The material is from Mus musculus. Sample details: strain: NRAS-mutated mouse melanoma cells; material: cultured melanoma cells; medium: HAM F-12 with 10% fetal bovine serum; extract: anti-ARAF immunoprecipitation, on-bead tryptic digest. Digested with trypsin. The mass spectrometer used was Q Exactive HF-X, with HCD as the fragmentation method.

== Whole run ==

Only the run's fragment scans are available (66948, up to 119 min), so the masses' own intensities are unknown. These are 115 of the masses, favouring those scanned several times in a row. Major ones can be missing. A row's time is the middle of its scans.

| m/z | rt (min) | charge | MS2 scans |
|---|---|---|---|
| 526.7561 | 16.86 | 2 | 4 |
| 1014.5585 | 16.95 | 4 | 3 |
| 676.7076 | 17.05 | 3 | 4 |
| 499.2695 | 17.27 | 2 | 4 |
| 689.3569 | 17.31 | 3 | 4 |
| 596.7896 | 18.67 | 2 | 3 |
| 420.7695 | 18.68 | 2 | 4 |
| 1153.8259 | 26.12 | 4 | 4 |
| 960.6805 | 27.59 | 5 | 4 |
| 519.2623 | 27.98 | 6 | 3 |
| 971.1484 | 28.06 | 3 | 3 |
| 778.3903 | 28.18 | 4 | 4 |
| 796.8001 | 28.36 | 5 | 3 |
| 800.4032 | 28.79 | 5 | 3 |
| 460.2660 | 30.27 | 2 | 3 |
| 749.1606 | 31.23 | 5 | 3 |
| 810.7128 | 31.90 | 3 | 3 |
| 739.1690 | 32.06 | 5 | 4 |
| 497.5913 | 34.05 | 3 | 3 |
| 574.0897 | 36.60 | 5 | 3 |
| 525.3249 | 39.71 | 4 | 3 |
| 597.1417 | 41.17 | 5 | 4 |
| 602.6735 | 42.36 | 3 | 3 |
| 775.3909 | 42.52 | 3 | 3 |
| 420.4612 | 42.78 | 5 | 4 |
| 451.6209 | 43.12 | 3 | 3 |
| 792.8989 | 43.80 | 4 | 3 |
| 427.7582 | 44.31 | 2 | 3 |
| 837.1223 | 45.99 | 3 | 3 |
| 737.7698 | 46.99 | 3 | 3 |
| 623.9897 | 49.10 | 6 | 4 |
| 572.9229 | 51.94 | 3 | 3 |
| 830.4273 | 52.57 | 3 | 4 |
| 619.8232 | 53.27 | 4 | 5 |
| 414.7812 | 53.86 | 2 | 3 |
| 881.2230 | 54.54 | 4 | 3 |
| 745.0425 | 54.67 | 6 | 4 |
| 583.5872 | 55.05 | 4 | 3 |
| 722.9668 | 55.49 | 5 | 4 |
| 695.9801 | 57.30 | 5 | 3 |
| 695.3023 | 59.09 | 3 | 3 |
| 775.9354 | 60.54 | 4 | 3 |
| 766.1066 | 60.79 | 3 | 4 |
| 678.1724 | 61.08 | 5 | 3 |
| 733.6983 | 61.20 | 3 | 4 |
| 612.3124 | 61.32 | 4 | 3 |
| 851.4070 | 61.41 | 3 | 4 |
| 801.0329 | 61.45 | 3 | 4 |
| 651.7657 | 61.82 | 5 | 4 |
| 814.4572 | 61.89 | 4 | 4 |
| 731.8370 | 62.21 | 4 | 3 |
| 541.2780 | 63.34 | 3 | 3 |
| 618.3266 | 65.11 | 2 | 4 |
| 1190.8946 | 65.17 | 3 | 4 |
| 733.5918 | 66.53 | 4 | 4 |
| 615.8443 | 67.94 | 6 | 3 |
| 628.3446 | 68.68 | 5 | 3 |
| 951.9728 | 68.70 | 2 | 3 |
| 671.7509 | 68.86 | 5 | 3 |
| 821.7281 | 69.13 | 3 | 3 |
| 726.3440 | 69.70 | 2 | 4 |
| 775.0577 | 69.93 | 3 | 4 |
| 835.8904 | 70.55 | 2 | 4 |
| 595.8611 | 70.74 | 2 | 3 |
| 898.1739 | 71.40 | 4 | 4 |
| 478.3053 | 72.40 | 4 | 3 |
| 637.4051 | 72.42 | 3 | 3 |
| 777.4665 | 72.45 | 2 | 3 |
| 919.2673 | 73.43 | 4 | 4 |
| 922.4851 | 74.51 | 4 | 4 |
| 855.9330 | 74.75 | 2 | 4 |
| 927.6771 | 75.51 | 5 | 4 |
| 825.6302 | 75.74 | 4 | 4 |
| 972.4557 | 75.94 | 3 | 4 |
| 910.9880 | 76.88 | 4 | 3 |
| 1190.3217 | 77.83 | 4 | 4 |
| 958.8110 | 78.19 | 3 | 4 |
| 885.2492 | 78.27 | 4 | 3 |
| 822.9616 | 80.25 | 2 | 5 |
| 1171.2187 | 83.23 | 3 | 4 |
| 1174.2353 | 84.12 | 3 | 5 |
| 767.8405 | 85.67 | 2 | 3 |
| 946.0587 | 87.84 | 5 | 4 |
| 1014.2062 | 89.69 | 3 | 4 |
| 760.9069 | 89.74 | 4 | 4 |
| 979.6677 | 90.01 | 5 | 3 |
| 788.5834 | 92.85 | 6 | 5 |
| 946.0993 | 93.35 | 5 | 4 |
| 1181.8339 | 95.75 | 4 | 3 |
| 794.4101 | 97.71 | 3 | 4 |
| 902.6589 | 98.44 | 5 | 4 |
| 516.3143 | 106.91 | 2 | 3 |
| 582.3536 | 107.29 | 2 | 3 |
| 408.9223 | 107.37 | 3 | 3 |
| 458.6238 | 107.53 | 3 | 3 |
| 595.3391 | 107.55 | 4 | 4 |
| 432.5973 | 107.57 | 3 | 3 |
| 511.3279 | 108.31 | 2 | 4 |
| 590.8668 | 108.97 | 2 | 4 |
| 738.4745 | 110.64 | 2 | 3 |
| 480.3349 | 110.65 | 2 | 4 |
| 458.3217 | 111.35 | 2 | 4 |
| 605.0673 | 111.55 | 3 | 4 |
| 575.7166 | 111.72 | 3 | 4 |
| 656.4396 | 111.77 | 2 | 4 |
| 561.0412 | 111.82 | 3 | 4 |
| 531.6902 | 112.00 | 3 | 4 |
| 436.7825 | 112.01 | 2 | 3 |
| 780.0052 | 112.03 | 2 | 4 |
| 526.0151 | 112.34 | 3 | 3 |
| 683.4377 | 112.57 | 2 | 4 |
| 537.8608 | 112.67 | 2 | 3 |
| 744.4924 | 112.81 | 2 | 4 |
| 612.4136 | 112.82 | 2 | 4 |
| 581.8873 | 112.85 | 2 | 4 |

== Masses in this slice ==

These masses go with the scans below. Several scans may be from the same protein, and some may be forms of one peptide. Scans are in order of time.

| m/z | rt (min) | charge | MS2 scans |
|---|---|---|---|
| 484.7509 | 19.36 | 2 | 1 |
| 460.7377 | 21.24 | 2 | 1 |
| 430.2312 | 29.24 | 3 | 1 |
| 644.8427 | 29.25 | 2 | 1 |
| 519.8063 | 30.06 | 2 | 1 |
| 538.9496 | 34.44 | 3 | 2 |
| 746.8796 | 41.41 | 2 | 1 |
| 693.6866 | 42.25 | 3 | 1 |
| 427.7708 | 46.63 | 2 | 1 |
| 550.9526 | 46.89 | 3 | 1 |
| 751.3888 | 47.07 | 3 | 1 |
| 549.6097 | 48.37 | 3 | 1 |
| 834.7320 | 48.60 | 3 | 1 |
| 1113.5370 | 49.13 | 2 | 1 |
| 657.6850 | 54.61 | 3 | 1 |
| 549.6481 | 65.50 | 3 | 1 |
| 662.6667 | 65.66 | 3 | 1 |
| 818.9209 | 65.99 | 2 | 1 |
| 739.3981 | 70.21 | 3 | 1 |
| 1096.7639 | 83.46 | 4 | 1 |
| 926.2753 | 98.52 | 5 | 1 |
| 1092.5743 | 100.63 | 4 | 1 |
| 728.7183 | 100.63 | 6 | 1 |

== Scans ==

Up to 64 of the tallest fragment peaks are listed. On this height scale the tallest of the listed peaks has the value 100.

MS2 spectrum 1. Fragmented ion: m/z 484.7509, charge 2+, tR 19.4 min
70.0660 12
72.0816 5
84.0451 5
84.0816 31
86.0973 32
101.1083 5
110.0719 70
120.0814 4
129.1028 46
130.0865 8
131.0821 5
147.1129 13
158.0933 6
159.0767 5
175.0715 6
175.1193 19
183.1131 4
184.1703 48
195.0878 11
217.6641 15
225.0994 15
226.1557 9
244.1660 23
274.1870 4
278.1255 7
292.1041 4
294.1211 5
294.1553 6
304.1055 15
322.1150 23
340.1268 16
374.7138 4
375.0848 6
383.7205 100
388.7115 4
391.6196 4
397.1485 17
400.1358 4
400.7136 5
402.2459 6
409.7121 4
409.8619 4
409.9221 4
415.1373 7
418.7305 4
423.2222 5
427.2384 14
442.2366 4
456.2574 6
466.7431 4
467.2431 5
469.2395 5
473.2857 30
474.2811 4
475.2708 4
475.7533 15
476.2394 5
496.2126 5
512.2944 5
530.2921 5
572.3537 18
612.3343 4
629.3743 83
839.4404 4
Best hit: DSHGVAQVR
ID confidence: 0.99
Next best: none in contention
Fragment annotation: 72.08 = immonium V | 84.05 = immonium Q-NH3 | 110.07 = immonium H | 158.09 = y1-NH3 | 175.07 = a2 | 175.12 = y1 | 195.09 = int HG | 225.10 = int SH | 274.19 = y2 | 294.16 = int HGV | 322.12 = b3-H2O | 340.13 = b3 | 383.72 = y7++ | 397.15 = b4 | 402.25 = y3 | 418.73 = y8-NH3++ | 427.24 = y8++ | 456.26 = y4-NH3 | 473.29 = y4 | 476.24 = precursor-NH3++ | 496.21 = b5 | 572.35 = y5 | 629.37 = y6

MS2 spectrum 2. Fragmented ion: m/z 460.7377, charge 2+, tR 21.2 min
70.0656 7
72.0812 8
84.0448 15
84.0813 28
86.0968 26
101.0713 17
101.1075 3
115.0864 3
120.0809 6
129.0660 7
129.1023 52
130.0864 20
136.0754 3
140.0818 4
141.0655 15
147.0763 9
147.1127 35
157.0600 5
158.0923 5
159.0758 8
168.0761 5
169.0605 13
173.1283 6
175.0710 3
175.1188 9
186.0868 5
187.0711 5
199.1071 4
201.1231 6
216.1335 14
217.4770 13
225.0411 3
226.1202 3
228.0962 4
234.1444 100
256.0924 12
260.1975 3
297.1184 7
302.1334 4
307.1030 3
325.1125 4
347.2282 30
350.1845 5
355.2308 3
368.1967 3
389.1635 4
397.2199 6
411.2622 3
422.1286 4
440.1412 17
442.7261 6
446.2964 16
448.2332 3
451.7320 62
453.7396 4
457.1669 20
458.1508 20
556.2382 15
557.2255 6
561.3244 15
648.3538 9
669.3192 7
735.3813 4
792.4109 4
Best hit: QGSSDVISK
ID confidence: 0.99
Next best: none in contention
Fragment annotation: 72.08 = immonium V | 84.04 = immonium Q-NH3 | 84.08 = immonium K-NH3 | 86.10 = immonium L/I | 101.07 = a1 | 101.11 = immonium K | 129.10 = y1-H2O | 130.09 = y1-NH3 | 147.08 = int SS-CO | 147.11 = y1 | 157.06 = int SS-H2O | 158.09 = a2 | 168.08 = b2-H2O | 169.06 = b2-NH3 | 173.13 = int IS-CO | 175.07 = int SS | 186.09 = b2 | 201.12 = int IS | 216.13 = y2-H2O | 234.14 = y2 | 256.09 = b3-NH3 | 302.13 = int SDV | 347.23 = y3 | 368.20 = y7++ | 389.16 = int SSDV | 446.30 = y4 | 451.73 = precursor-H2O++ | 457.17 = b5-H2O | 458.15 = b5-NH3 | 556.24 = b6-H2O | 561.32 = y5 | 648.35 = y6 | 669.32 = b7-H2O | 735.38 = y7 | 792.41 = y8

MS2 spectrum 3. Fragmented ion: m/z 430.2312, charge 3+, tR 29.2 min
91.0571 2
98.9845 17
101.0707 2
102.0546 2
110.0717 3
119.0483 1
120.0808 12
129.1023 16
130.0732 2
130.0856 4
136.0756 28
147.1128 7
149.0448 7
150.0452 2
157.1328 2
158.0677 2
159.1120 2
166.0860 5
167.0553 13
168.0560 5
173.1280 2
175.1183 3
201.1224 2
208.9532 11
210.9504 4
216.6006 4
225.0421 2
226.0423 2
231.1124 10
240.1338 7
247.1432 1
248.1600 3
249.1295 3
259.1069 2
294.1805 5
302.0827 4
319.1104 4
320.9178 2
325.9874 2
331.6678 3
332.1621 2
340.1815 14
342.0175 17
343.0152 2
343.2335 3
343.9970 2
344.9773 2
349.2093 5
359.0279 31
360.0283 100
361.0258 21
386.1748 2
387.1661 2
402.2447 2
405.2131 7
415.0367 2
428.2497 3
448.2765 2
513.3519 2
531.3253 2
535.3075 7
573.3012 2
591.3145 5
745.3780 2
Best hit: KAVEYYSVTTK
ID confidence: 0.90
Next best: none in contention
Fragment annotation: 102.05 = immonium E | 129.10 = y1-H2O | 130.09 = y1-NH3 | 136.08 = immonium Y | 147.11 = y1 | 248.16 = y2 | 349.21 = y3 | 428.25 = b4 | 448.28 = y4 | 535.31 = y5 | 573.30 = b5-H2O | 591.31 = b5

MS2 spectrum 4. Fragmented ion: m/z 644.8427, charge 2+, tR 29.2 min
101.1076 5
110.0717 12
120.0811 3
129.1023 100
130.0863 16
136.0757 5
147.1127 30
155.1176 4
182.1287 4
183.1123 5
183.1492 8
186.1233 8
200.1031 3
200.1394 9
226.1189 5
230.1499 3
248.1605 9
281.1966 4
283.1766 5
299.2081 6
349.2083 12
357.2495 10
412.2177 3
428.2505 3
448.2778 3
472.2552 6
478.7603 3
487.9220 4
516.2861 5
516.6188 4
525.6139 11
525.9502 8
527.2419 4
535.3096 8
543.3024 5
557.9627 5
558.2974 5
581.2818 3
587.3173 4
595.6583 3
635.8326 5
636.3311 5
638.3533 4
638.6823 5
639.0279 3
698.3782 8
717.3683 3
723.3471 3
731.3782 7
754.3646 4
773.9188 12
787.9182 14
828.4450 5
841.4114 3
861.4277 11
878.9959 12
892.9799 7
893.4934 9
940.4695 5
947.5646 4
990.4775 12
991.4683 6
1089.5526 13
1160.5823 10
The same neutral mass as scan 3, at another charge and at about the same time. Shared peaks include scan 3's b4, y1, y2, y3, y4 and y5.
Best hit: KAVEYYSVTTK
ID confidence: 0.99
Next best: none in contention
Fragment annotation: 101.11 = a1 | 129.10 = y1-H2O | 130.09 = y1-NH3 | 136.08 = immonium Y | 147.11 = y1 | 182.13 = b2-H2O | 183.11 = b2-NH3 | 200.14 = b2 | 230.15 = y2-H2O | 248.16 = y2 | 281.20 = b3-H2O | 299.21 = b3 | 349.21 = y3 | 428.25 = b4 | 448.28 = y4 | 535.31 = y5 | 635.83 = precursor-H2O++ | 636.33 = precursor-NH3++ | 698.38 = y6 | 841.41 = b7 | 861.43 = y7 | 940.47 = b8 | 990.48 = y8 | 1089.55 = y9 | 1160.58 = y10

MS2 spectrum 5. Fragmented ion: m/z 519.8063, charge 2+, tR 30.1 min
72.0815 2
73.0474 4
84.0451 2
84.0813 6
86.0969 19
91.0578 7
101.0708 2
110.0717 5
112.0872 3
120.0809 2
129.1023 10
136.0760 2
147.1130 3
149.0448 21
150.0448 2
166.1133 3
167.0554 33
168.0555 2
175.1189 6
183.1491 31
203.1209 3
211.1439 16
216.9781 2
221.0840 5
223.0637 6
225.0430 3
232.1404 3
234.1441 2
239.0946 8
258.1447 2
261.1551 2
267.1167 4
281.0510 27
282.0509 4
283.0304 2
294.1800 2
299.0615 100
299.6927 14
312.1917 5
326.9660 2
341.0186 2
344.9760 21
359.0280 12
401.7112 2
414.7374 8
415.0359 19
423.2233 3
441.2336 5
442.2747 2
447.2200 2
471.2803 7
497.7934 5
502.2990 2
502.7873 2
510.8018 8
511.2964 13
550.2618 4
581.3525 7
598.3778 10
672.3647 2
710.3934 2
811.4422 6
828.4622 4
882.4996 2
Best hit: unidentified

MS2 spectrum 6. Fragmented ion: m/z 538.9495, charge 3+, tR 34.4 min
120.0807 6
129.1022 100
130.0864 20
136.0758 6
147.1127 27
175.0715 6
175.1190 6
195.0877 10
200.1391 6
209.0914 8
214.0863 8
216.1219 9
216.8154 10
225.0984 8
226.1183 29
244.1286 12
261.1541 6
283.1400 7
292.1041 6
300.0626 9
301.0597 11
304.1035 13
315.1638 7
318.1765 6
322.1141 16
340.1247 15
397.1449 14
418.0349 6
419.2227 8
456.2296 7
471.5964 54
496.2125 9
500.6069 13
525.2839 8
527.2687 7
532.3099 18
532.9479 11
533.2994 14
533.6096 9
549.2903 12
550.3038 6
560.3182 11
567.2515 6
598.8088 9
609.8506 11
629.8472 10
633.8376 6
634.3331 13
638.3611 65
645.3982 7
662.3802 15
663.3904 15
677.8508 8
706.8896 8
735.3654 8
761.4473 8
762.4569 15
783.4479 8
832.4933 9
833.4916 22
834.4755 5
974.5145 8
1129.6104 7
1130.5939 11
Relative to scan 1, the neutral mass is about 646.34 Da heavier. The peaks in common include scan 1's b3, b4 and b5. Shifted by that mass, divided by the ion's charge: scan 1's y7++ to 706.89 (y13++ here).
Best hit: DSHGVAQVRFVTGNK
ID confidence: 0.99
Next best: none in contention
Fragment annotation: 120.08 = immonium F | 129.10 = y1-H2O | 130.09 = y1-NH3 | 147.11 = y1 | 175.07 = a2 | 244.13 = y2-NH3 | 261.15 = y2 | 318.18 = y3 | 322.11 = b3-H2O | 340.12 = b3 | 397.14 = b4 | 419.22 = y4 | 471.60 = y13+++ | 496.21 = b5 | 500.61 = y14+++ | 532.95 = precursor-H2O+++ | 560.32 = y10++ | 567.25 = b6 | 598.81 = b11++ | 609.85 = y11++ | 629.85 = y12-NH3++ | 638.36 = y12++ | 677.85 = b13++ | 706.89 = y13++

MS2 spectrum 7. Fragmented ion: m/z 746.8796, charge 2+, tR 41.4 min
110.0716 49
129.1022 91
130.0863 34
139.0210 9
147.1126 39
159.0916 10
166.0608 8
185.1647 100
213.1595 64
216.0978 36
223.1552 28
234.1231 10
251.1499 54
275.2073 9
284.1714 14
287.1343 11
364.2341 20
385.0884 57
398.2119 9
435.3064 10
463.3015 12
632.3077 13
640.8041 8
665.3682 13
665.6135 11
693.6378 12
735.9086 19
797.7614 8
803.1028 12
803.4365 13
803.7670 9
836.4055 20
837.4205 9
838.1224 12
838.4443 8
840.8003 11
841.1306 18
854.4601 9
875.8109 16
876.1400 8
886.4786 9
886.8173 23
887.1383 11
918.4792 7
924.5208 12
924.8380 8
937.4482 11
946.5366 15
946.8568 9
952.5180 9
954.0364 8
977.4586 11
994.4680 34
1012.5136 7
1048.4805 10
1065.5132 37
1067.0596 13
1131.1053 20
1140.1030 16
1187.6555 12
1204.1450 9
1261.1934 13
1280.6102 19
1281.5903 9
Best hit: LVSQAGTGFSFNHK
ID confidence: 0.99
Next best: none in contention
Fragment annotation: 110.07 = immonium H | 129.10 = y1-H2O | 130.09 = y1-NH3 | 147.11 = y1 | 185.16 = a2 | 213.16 = b2 | 216.10 = int GTG | 284.17 = y2 | 287.13 = int SQA | 398.21 = y3 | 632.31 = y5 | 640.80 = y12++ | 836.41 = y7 | 937.45 = y8 | 977.46 = y9-NH3 | 994.47 = y9 | 1048.48 = y10-NH3 | 1065.51 = y10 | 1280.61 = y12

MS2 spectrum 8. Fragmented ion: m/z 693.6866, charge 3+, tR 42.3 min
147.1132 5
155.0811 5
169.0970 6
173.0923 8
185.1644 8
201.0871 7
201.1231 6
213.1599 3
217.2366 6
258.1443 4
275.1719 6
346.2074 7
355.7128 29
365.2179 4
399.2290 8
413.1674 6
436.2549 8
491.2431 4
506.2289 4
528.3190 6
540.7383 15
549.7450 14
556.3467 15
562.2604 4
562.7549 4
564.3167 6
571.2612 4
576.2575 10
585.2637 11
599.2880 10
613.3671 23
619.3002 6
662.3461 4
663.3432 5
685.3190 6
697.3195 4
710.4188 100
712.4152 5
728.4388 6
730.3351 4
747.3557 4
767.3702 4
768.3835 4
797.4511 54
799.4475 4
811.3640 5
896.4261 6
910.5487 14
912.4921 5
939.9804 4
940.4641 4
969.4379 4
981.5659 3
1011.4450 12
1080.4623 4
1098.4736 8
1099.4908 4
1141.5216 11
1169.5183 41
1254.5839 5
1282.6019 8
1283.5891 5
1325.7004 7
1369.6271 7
Best hit: AENQRPAEDSALSPGPLAGAK
ID confidence: 0.99
Next best: none in contention
Fragment annotation: 147.11 = y1 | 155.08 = int PG | 169.10 = int PA | 173.09 = a2 | 201.09 = b2 | 201.12 = y2-NH3 | 258.14 = y3-NH3 | 275.17 = y3 | 346.21 = y4 | 355.71 = y8++ | 365.22 = int PGPL | 399.23 = y9++ | 413.17 = int PAED | 436.25 = int PGPLA | 506.23 = b9++ | 540.74 = b10-H2O++ | 549.75 = b10++ | 556.35 = y6 | 576.26 = b11-H2O++ | 585.26 = b11++ | 599.29 = b5 | 613.37 = y7 | 685.32 = b13++ | 710.42 = y8 | 767.37 = b7 | 797.45 = y9 | 896.43 = b8 | 910.55 = y10 | 939.98 = y19++ | 981.57 = y11 | 1011.45 = b9 | 1080.46 = b10-H2O | 1098.47 = b10 | 1141.52 = a11 | 1169.52 = b11 | 1282.60 = b12 | 1369.63 = b13

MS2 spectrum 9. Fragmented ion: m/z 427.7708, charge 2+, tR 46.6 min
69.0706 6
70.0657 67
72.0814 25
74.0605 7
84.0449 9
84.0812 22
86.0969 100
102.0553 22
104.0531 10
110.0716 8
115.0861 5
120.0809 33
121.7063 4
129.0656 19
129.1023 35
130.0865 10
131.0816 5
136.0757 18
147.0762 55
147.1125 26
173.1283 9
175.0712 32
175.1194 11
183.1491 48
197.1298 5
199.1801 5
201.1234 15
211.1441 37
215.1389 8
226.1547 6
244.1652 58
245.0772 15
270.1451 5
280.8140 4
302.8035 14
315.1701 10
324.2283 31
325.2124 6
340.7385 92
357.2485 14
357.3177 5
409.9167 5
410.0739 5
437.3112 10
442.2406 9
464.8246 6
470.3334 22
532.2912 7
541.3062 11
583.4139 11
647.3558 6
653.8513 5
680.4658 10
Best hit: SSPIILPK
ID confidence: 0.99
Next best: none in contention
Fragment annotation: 70.07 = immonium P | 84.08 = immonium K-NH3 | 86.10 = immonium L/I | 129.10 = y1-H2O | 130.09 = y1-NH3 | 147.08 = a2 | 147.11 = y1 | 175.07 = b2 | 183.15 = int PI-CO | 211.14 = int PI | 226.15 = y2-H2O | 244.17 = y2 | 324.23 = int PII | 340.74 = y6++ | 357.25 = y3 | 437.31 = int PIIL | 470.33 = y4 | 583.41 = y5 | 680.47 = y6

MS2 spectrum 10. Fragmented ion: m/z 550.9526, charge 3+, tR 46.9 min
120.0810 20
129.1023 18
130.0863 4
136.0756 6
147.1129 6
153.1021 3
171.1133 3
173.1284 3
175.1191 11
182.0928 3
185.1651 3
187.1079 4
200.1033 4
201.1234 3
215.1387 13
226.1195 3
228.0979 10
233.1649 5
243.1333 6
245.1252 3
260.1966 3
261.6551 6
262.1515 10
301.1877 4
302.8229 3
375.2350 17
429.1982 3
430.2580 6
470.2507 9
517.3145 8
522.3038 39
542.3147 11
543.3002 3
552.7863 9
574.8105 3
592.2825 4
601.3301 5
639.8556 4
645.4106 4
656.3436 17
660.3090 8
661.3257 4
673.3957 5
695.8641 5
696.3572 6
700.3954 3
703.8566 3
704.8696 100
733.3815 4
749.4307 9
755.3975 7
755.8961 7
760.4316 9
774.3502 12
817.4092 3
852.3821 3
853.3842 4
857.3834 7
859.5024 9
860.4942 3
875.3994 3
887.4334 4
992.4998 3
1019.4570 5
Best hit: SRGSFGMQVVSVGGPGK at M+1
ID confidence: 0.75
Next best: none in contention
Fragment annotation: 120.08 = immonium F | 129.10 = y1-H2O | 130.09 = y1-NH3 | 147.11 = y1 | 187.11 = y2-NH3 | 301.19 = y3 | 592.28 = b6 | 601.33 = y7 | 700.40 = y8 | 703.86 = y15++

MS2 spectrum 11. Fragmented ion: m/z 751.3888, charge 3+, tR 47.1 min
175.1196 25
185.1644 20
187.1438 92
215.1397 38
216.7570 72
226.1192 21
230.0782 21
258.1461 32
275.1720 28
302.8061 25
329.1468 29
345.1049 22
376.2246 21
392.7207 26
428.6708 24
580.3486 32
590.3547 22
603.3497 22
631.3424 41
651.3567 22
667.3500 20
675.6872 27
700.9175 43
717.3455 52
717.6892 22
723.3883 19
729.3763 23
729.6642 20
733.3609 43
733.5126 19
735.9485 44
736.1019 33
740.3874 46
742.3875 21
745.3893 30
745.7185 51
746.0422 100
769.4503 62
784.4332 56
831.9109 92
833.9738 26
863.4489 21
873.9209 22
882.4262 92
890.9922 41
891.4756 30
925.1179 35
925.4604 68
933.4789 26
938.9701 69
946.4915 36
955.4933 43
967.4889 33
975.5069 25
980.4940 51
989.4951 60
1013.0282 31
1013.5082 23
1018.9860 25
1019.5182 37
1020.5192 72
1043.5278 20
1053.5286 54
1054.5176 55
Best hit: TIAEDNERYRLVSDTITQK
ID confidence: 0.90
Next best: none in contention
Fragment annotation: 187.14 = a2 | 215.14 = b2 | 258.15 = y2-NH3 | 275.17 = y2 | 376.22 = y3 | 590.35 = y5 | 745.39 = precursor-H2O+++ | 745.72 = precursor-NH3+++ | 831.91 = b14++ | 873.92 = b15-NH3++ | 882.43 = b15++ | 891.48 = y8 | 938.97 = b16++ | 980.49 = b17-H2O++ | 989.50 = b17++ | 1019.52 = y17++ | 1053.53 = b18++

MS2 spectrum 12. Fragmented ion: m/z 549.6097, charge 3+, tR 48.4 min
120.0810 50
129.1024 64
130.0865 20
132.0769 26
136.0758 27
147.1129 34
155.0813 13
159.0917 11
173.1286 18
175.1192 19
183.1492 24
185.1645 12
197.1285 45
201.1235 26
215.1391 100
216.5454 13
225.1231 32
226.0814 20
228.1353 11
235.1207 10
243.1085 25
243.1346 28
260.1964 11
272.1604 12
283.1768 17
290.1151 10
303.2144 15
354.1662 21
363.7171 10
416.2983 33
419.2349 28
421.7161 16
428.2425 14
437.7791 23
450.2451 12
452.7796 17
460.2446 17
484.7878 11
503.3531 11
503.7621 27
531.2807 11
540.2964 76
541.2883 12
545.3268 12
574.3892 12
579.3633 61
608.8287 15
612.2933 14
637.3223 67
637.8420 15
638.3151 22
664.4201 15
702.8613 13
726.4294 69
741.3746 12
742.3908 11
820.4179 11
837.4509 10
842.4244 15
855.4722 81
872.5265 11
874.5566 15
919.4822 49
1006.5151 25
Best hit: NQMGPISPGKPMFSR
ID confidence: 0.90
Next best: none in contention
Fragment annotation: 120.08 = immonium F | 175.12 = y1 | 226.08 = b2-NH3 | 243.11 = b2 | 283.18 = int PGK | 460.24 = y8++ | 503.76 = y9++ | 608.83 = y11++ | 702.86 = y13++ | 919.48 = y8 | 1006.52 = y9

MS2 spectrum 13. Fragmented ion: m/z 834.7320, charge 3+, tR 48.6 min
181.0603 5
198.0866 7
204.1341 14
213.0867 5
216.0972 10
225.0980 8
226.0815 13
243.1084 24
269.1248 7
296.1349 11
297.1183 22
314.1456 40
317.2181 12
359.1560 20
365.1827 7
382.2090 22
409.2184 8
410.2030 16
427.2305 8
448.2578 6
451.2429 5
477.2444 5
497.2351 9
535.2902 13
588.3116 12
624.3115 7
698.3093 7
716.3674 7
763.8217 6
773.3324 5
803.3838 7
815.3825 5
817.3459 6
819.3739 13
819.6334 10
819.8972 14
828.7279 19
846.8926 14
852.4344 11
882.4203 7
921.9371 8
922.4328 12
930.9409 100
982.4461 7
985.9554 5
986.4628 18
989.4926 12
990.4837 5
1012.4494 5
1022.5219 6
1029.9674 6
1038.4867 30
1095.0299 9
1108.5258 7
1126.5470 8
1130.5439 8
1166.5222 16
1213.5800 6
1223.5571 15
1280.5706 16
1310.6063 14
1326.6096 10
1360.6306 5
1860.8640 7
Best hit: QNAISQPASGSTFSHHSMVSMLGK
ID confidence: 0.99
Next best: none in contention
Fragment annotation: 198.09 = int SQ-H2O | 204.13 = y2 | 216.10 = int SQ | 225.10 = b2-H2O | 226.08 = b2-NH3 | 243.11 = b2 | 296.13 = b3-H2O | 297.12 = b3-NH3 | 314.15 = b3 | 317.22 = y3 | 409.22 = b4-H2O | 410.20 = b4-NH3 | 427.23 = b4 | 448.26 = y4 | 497.24 = b5-NH3 | 535.29 = y5 | 624.31 = b6-H2O | 803.38 = y15++ | 828.73 = precursor-H2O+++ | 846.89 = y16++ | 852.43 = y8 | 882.42 = y17++ | 921.94 = y18-H2O++ | 922.43 = y18-NH3++ | 930.94 = y18++ | 985.96 = y19-H2O++ | 986.46 = y19-NH3++ | 989.49 = y9 | 1029.97 = y20-NH3++ | 1038.49 = y20++ | 1095.03 = y21++ | 1108.53 = y10-H2O | 1126.55 = y10 | 1130.54 = y22++ | 1213.58 = y11 | 1860.86 = y18

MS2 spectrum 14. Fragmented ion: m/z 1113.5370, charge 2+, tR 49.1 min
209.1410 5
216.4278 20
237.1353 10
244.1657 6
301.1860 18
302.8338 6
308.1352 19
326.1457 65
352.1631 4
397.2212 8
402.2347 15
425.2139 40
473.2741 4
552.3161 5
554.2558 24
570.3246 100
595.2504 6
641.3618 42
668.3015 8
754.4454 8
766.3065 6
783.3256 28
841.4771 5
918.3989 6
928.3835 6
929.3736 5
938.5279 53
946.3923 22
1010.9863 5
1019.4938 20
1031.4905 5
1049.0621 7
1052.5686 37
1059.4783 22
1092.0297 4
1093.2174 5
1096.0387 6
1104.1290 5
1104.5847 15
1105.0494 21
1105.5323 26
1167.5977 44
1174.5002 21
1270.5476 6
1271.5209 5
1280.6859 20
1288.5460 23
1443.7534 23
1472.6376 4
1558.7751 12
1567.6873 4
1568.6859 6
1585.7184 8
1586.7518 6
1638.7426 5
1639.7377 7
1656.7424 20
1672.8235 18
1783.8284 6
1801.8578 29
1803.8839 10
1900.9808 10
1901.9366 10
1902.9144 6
Best hit: TSHVENDYIDNPSLAPATGPK
ID confidence: 0.99
Next best: none in contention
Fragment annotation: 209.14 = int HV-CO | 237.14 = int HV | 244.17 = y2 | 301.19 = y3 | 308.14 = b3-H2O | 326.15 = b3 | 397.22 = a4 | 402.23 = y4 | 425.21 = b4 | 473.27 = y5 | 552.32 = y6-H2O | 554.26 = b5 | 570.32 = y6 | 641.36 = y7 | 668.30 = b6 | 754.45 = y8 | 766.31 = b7-NH3 | 783.33 = b7 | 841.48 = y9 | 918.40 = a8 | 928.38 = b8-H2O | 929.37 = b8-NH3 | 938.53 = y10 | 946.39 = b8 | 1010.99 = y19-NH3++ | 1019.49 = y19++ | 1031.49 = b20-H2O++ | 1052.57 = y11 | 1059.48 = b9 | 1167.60 = y12 | 1174.50 = b10 | 1270.55 = b11-H2O | 1271.52 = b11-NH3 | 1280.69 = y13 | 1288.55 = b11 | 1443.75 = y14 | 1472.64 = b13 | 1558.78 = y15 | 1567.69 = b14-H2O | 1568.69 = b14-NH3 | 1585.72 = b14 | 1638.74 = b15-H2O | 1639.74 = b15-NH3 | 1656.74 = b15 | 1672.82 = y16 | 1783.83 = y17-H2O | 1801.86 = y17

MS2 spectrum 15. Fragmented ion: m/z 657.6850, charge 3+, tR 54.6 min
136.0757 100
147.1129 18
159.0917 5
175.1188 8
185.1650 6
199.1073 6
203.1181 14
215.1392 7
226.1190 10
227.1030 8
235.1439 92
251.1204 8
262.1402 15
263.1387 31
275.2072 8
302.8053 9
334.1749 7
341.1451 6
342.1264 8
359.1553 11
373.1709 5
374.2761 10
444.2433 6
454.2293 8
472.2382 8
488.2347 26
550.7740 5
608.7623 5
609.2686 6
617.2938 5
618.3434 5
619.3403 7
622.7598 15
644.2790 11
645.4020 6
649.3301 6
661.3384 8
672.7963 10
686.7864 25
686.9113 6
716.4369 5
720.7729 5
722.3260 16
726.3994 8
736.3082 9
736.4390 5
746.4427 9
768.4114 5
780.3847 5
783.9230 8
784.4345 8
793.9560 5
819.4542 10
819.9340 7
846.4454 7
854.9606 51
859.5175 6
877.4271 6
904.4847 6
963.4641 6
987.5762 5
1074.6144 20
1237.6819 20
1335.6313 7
Best hit: YVAADTLYSQIKEDVKK
ID confidence: 0.99
Next best: none in contention
Fragment annotation: 136.08 = immonium Y | 147.11 = y1 | 215.14 = int TL | 235.14 = a2 | 263.14 = b2 | 275.21 = y2 | 334.17 = b3 | 359.16 = int AADT | 373.17 = int KED | 374.28 = y3 | 472.24 = int KEDV | 618.34 = y5 | 619.34 = y10++ | 726.40 = y12++ | 746.44 = y6 | 783.92 = y13++ | 819.45 = y14++ | 846.45 = y15-NH3++ | 854.96 = y15++ | 859.52 = y7 | 904.48 = y16++ | 987.58 = y8 | 1074.61 = y9 | 1237.68 = y10

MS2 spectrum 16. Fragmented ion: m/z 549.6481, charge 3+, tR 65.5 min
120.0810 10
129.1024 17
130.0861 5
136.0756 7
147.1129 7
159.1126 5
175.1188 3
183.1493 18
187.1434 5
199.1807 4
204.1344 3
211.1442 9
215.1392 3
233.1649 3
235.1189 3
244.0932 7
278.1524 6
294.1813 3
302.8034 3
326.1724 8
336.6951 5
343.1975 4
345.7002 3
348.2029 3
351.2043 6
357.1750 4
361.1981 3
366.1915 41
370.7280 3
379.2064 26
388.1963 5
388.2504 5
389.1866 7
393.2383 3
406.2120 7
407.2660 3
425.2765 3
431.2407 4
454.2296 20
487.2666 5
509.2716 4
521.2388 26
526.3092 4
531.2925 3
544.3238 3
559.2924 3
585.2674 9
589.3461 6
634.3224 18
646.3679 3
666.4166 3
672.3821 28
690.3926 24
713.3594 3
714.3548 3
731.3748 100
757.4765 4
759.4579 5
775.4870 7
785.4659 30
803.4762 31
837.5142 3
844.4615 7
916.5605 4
Best hit: LQHPLTILPIDQMK
ID confidence: 0.99
Next best: none in contention
Fragment annotation: 129.10 = y1-H2O | 130.09 = y1-NH3 | 147.11 = y1 | 183.15 = int PL-CO | 187.14 = int LT-CO | 211.14 = int PL | 215.14 = int LT | 235.12 = int HP | 244.09 = int DQ | 278.15 = y2 | 326.17 = int PID | 336.70 = b6-H2O++ | 345.70 = b6++ | 348.20 = int HPL | 357.18 = int IDQ | 361.20 = b3-H2O | 366.19 = y6++ | 379.21 = b3 | 389.19 = y3-NH3 | 393.24 = b7-H2O++ | 406.21 = y3 | 425.28 = int PLTI | 454.23 = int PIDQ | 521.24 = y4 | 585.27 = int PIDQM | 589.35 = b5 | 634.32 = y5 | 672.38 = b6-H2O | 690.39 = b6 | 713.36 = y6-H2O | 714.35 = y6-NH3 | 731.37 = y6 | 775.49 = a7 | 785.47 = b7-H2O | 803.48 = b7 | 844.46 = y7 | 916.56 = b8

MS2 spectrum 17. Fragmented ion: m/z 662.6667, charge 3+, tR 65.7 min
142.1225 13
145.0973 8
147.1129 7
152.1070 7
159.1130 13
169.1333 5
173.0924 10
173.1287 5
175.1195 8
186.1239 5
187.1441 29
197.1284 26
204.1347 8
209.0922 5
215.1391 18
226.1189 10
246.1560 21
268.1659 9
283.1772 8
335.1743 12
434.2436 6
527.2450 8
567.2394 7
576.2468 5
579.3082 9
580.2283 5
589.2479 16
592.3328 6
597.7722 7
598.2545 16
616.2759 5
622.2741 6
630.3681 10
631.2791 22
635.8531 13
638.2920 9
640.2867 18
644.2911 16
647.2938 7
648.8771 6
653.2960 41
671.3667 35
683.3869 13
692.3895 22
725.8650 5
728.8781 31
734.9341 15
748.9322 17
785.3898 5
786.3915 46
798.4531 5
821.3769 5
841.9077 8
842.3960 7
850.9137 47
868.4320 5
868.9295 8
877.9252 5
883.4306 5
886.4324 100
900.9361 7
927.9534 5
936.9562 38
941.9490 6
Best hit: LTAEDDALNQIAREAEAR
ID confidence: 0.99
Next best: none in contention
Fragment annotation: 145.10 = int TA-CO | 173.09 = int TA | 175.12 = y1 | 187.14 = a2 | 197.13 = b2-H2O | 215.14 = b2 | 246.16 = y2 | 268.17 = b3-H2O | 579.31 = y10++ | 635.85 = y11++ | 671.37 = y12++ | 728.88 = y13++ | 785.39 = y7-NH3 | 786.39 = y14++ | 841.91 = y15-H2O++ | 842.40 = y15-NH3++ | 850.91 = y15++ | 877.93 = y16-NH3++ | 886.43 = y16++ | 927.95 = y17-H2O++ | 936.96 = y17++

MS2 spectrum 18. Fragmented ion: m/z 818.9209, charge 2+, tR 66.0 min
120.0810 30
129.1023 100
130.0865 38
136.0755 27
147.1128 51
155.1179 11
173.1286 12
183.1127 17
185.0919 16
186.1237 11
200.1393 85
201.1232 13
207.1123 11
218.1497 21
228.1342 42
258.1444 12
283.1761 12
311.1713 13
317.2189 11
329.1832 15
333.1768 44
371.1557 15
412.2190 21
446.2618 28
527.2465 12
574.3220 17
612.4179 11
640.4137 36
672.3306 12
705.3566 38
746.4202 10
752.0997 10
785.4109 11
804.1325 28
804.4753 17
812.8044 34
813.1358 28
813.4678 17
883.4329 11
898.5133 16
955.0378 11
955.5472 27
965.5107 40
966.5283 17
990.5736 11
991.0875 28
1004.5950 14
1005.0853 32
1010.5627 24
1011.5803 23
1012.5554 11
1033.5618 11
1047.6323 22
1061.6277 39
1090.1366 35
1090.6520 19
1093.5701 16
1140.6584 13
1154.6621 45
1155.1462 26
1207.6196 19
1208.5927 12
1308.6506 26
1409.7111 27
Best hit: NLTTNQFLMQEVAK
ID confidence: 0.99
Next best: none in contention
Fragment annotation: 120.08 = immonium F | 129.10 = y1-H2O | 130.09 = y1-NH3 | 147.11 = y1 | 200.14 = a2 | 201.12 = y2-NH3 | 218.15 = y2 | 228.13 = b2 | 311.17 = b3-H2O | 317.22 = y3 | 329.18 = b3 | 412.22 = b4-H2O | 446.26 = y4 | 527.25 = b5-NH3 | 574.32 = y5 | 672.33 = b6 | 705.36 = y6 | 965.51 = y8 | 1093.57 = y9 | 1207.62 = y10 | 1308.65 = y11 | 1409.71 = y12

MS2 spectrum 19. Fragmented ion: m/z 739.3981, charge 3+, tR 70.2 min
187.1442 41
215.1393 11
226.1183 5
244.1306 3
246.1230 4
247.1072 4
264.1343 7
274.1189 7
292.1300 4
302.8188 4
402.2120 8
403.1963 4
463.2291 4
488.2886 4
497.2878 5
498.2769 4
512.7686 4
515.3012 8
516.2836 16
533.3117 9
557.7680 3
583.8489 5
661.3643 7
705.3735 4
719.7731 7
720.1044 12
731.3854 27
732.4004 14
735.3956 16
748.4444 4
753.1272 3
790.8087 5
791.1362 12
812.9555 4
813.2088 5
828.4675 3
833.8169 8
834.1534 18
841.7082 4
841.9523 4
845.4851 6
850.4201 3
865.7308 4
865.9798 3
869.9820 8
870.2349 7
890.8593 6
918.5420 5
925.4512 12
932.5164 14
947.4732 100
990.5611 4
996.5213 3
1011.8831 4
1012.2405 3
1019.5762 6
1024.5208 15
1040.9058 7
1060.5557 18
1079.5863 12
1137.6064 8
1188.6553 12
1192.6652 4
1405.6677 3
Best hit: SARQYVYGVLFSLAETQRK
ID confidence: 0.90
Next best: none in contention
Fragment annotation: 463.23 = b8++ | 512.77 = b9++ | 661.36 = y5 | 705.37 = b6 | 732.40 = y6 | 845.49 = y7 | 850.42 = b7-H2O | 925.45 = b8 | 932.52 = y8 | 996.52 = a9 | 1024.52 = b9 | 1079.59 = y9 | 1137.61 = b10 | 1192.67 = y10

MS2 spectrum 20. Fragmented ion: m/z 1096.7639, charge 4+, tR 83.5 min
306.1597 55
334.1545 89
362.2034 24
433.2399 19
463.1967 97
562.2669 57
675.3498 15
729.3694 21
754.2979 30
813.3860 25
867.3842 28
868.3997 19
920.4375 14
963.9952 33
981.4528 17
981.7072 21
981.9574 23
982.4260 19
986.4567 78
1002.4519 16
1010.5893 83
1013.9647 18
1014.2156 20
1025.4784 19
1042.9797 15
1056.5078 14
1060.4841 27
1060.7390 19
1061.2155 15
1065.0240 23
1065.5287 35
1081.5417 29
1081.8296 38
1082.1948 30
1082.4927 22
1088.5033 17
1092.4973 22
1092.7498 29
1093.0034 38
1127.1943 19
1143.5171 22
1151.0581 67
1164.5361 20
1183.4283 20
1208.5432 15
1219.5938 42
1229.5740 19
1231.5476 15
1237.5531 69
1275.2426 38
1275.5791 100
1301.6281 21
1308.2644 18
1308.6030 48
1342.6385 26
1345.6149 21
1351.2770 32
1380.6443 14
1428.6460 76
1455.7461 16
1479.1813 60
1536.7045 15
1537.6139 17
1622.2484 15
Best hit: unassigned

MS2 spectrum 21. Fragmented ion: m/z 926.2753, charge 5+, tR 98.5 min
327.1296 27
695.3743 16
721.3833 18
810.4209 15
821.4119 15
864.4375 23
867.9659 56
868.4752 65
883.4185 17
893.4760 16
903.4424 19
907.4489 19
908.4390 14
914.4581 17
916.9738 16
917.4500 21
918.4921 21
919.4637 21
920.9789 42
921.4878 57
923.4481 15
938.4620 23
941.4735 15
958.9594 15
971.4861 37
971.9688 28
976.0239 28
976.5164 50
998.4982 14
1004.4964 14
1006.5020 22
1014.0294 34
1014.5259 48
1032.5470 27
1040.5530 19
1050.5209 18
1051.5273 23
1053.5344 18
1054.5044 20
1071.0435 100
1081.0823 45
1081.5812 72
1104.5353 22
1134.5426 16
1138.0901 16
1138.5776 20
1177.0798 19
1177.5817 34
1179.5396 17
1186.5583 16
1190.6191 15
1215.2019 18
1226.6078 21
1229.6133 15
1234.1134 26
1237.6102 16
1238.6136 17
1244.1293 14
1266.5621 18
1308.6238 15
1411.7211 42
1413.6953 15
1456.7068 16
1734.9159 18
Best hit: AKPGPQDIIERPFYDLWNPDNPLDTPLIGQDAFFLEQTKK
ID confidence: 0.90
Next best: none in contention
Fragment annotation: 327.13 = int NPD | 864.44 = b15++ | 867.97 = y15++ | 868.48 = y15++ isotope | 918.49 = y16++ | 920.98 = b16++ | 921.49 = b16++ isotope | 976.02 = y17++ | 1014.03 = b17++ | 1014.53 = b17++ isotope | 1032.55 = y18++ | 1071.04 = b18++ | 1081.08 = y19++ | 1081.58 = y19++ isotope | 1138.09 = y20++ | 1177.08 = b20++ | 1177.58 = b20++ isotope | 1234.11 = b21++ | 1244.13 = y22++ | 1411.72 = y12 | 1734.92 = y15

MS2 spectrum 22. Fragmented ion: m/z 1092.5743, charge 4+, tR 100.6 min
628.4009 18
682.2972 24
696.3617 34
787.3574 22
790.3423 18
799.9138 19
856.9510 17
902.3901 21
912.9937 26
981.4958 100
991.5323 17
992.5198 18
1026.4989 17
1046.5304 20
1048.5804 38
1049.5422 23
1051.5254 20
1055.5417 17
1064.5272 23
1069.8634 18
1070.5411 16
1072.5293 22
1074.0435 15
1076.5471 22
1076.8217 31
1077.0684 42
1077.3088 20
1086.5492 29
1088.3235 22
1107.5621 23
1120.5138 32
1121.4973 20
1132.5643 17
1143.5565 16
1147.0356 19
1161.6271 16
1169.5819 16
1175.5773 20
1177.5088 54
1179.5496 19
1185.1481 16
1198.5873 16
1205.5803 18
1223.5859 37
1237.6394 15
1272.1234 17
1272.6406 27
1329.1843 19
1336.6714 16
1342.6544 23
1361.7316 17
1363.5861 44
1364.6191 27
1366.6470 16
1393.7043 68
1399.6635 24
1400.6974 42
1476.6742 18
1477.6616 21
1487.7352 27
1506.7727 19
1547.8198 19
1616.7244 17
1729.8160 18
Best hit: RM(ox)NFPIFAALLGNHILPDEDLAAFHWSLLGPEHPLASLK
ID confidence: 0.60
Next best: none in contention
Fragment annotation: 628.40 = y6 | 799.91 = b14++ | 912.99 = b16++ | 1046.53 = b9-H2O | 1048.58 = y10 | 1064.53 = b9 | 1088.32 = precursor-NH3++++ | 1132.56 = b20-NH3++

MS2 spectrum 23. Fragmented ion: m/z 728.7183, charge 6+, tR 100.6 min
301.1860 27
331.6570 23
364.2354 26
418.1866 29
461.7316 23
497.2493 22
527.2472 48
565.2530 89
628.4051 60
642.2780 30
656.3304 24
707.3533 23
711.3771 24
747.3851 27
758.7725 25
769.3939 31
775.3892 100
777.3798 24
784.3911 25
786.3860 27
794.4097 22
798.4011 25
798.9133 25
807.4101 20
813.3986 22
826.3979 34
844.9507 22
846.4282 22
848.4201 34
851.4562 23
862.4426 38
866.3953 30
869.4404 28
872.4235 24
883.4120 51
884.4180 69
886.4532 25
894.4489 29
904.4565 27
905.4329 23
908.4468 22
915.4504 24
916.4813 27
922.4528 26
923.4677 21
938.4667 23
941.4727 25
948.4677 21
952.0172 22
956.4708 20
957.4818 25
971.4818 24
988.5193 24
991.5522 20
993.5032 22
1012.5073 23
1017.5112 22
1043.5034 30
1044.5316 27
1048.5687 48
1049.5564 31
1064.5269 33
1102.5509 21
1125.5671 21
Best hit: RM(ox)NFPIFAALLGNHILPDEDLAAFHWSLLGPEHPLASLK
ID confidence: 0.90
Next best: none in contention
Fragment annotation: 331.66 = b5++ | 364.24 = int HIL | 418.19 = b3 | 461.73 = b7++ | 497.25 = b8++ | 565.25 = b4 | 628.41 = y6 | 775.39 = b6 | 848.42 = y23+++ | 904.46 = b7-H2O | 905.43 = b7-NH3 | 916.48 = y16++ | 922.45 = b7 | 952.02 = y17++ | 991.55 = y9 | 993.50 = b8 | 1048.57 = y10 | 1064.53 = b9

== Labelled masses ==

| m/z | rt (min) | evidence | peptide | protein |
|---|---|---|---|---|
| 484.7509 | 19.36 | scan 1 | DSHGVAQVR | Rps13 |
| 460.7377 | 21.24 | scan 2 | QGSSDVISK | Fam120c |
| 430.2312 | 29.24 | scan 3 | KAVEYYSVTTK | Fam120c |
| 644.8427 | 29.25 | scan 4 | KAVEYYSVTTK | Fam120c |
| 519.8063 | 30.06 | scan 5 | not assigned | - |
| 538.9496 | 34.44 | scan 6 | DSHGVAQVRFVTGNK | Rps13 |
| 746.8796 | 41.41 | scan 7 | LVSQAGTGFSFNHK | Mrpl33 |
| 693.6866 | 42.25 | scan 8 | AENQRPAEDSALSPGPLAGAK | Lrrfip1 |
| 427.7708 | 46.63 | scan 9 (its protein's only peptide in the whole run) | SSPIILPK | Cdk12 (rests on one peptide) |
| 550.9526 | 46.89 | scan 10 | SRGSFGMQVVSVGGPGK at M+1 (uncertain) | Fam120c, if the peptide is right |
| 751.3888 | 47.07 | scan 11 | TIAEDNERYRLVSDTITQK | Dst |
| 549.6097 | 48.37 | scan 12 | NQMGPISPGKPMFSR | Fam120c |
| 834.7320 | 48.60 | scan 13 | QNAISQPASGSTFSHHSMVSMLGK | Ubap2l |
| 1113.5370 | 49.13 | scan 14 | TSHVENDYIDNPSLAPATGPK | Spry4 |
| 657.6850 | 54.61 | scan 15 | YVAADTLYSQIKEDVKK | Dst |
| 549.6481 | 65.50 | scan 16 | LQHPLTILPIDQMK | Spry4 |
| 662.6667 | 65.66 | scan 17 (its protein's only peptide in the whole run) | LTAEDDALNQIAREAEAR | Lrrfip1 (rests on one peptide) |
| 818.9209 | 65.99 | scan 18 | NLTTNQFLMQEVAK | Fam120c |
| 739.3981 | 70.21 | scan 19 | SARQYVYGVLFSLAETQRK | Fam120c |
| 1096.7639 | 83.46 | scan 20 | not assigned | - |
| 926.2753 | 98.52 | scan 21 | AKPGPQDIIERPFYDLWNPDNPLDTPLIGQDAFFLEQTKK | Nop53 |
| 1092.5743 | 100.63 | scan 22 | RM(ox)NFPIFAALLGNHILPDEDLAAFHWSLLGPEHPLASLK (uncertain) | Fam120c, if the peptide is right |
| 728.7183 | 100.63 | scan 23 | RM(ox)NFPIFAALLGNHILPDEDLAAFHWSLLGPEHPLASLK | Fam120c |

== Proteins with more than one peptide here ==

- Scans 1 and 6: 2 peptides of Small ribosomal subunit protein uS15 (Rps13, P62301). These scans cover residues 56-70 of its 151 residues.
- Scans 2, 3, 4, 12, 18, 19 and 23: 6 peptides of Constitutive coactivator of PPAR-gamma-like protein 2 (Fam120c, Q8C3F2). These scans cover residues 282-295, 301-339, 394-404, 430-444, 651-669 and 1007-1015 of its 1091 residues. Scans 10 and 22 may belong here too.
- Scans 11 and 15: 2 peptides of Dystonin (Dst, Q91ZU6). These scans cover residues 5623-5641 and 5841-5857 of its 7393 residues.
- Scans 14 and 16: 2 peptides of Protein sprouty homolog 4 (Spry4, Q9WTP2). These scans cover residues 32-66 of its 300 residues.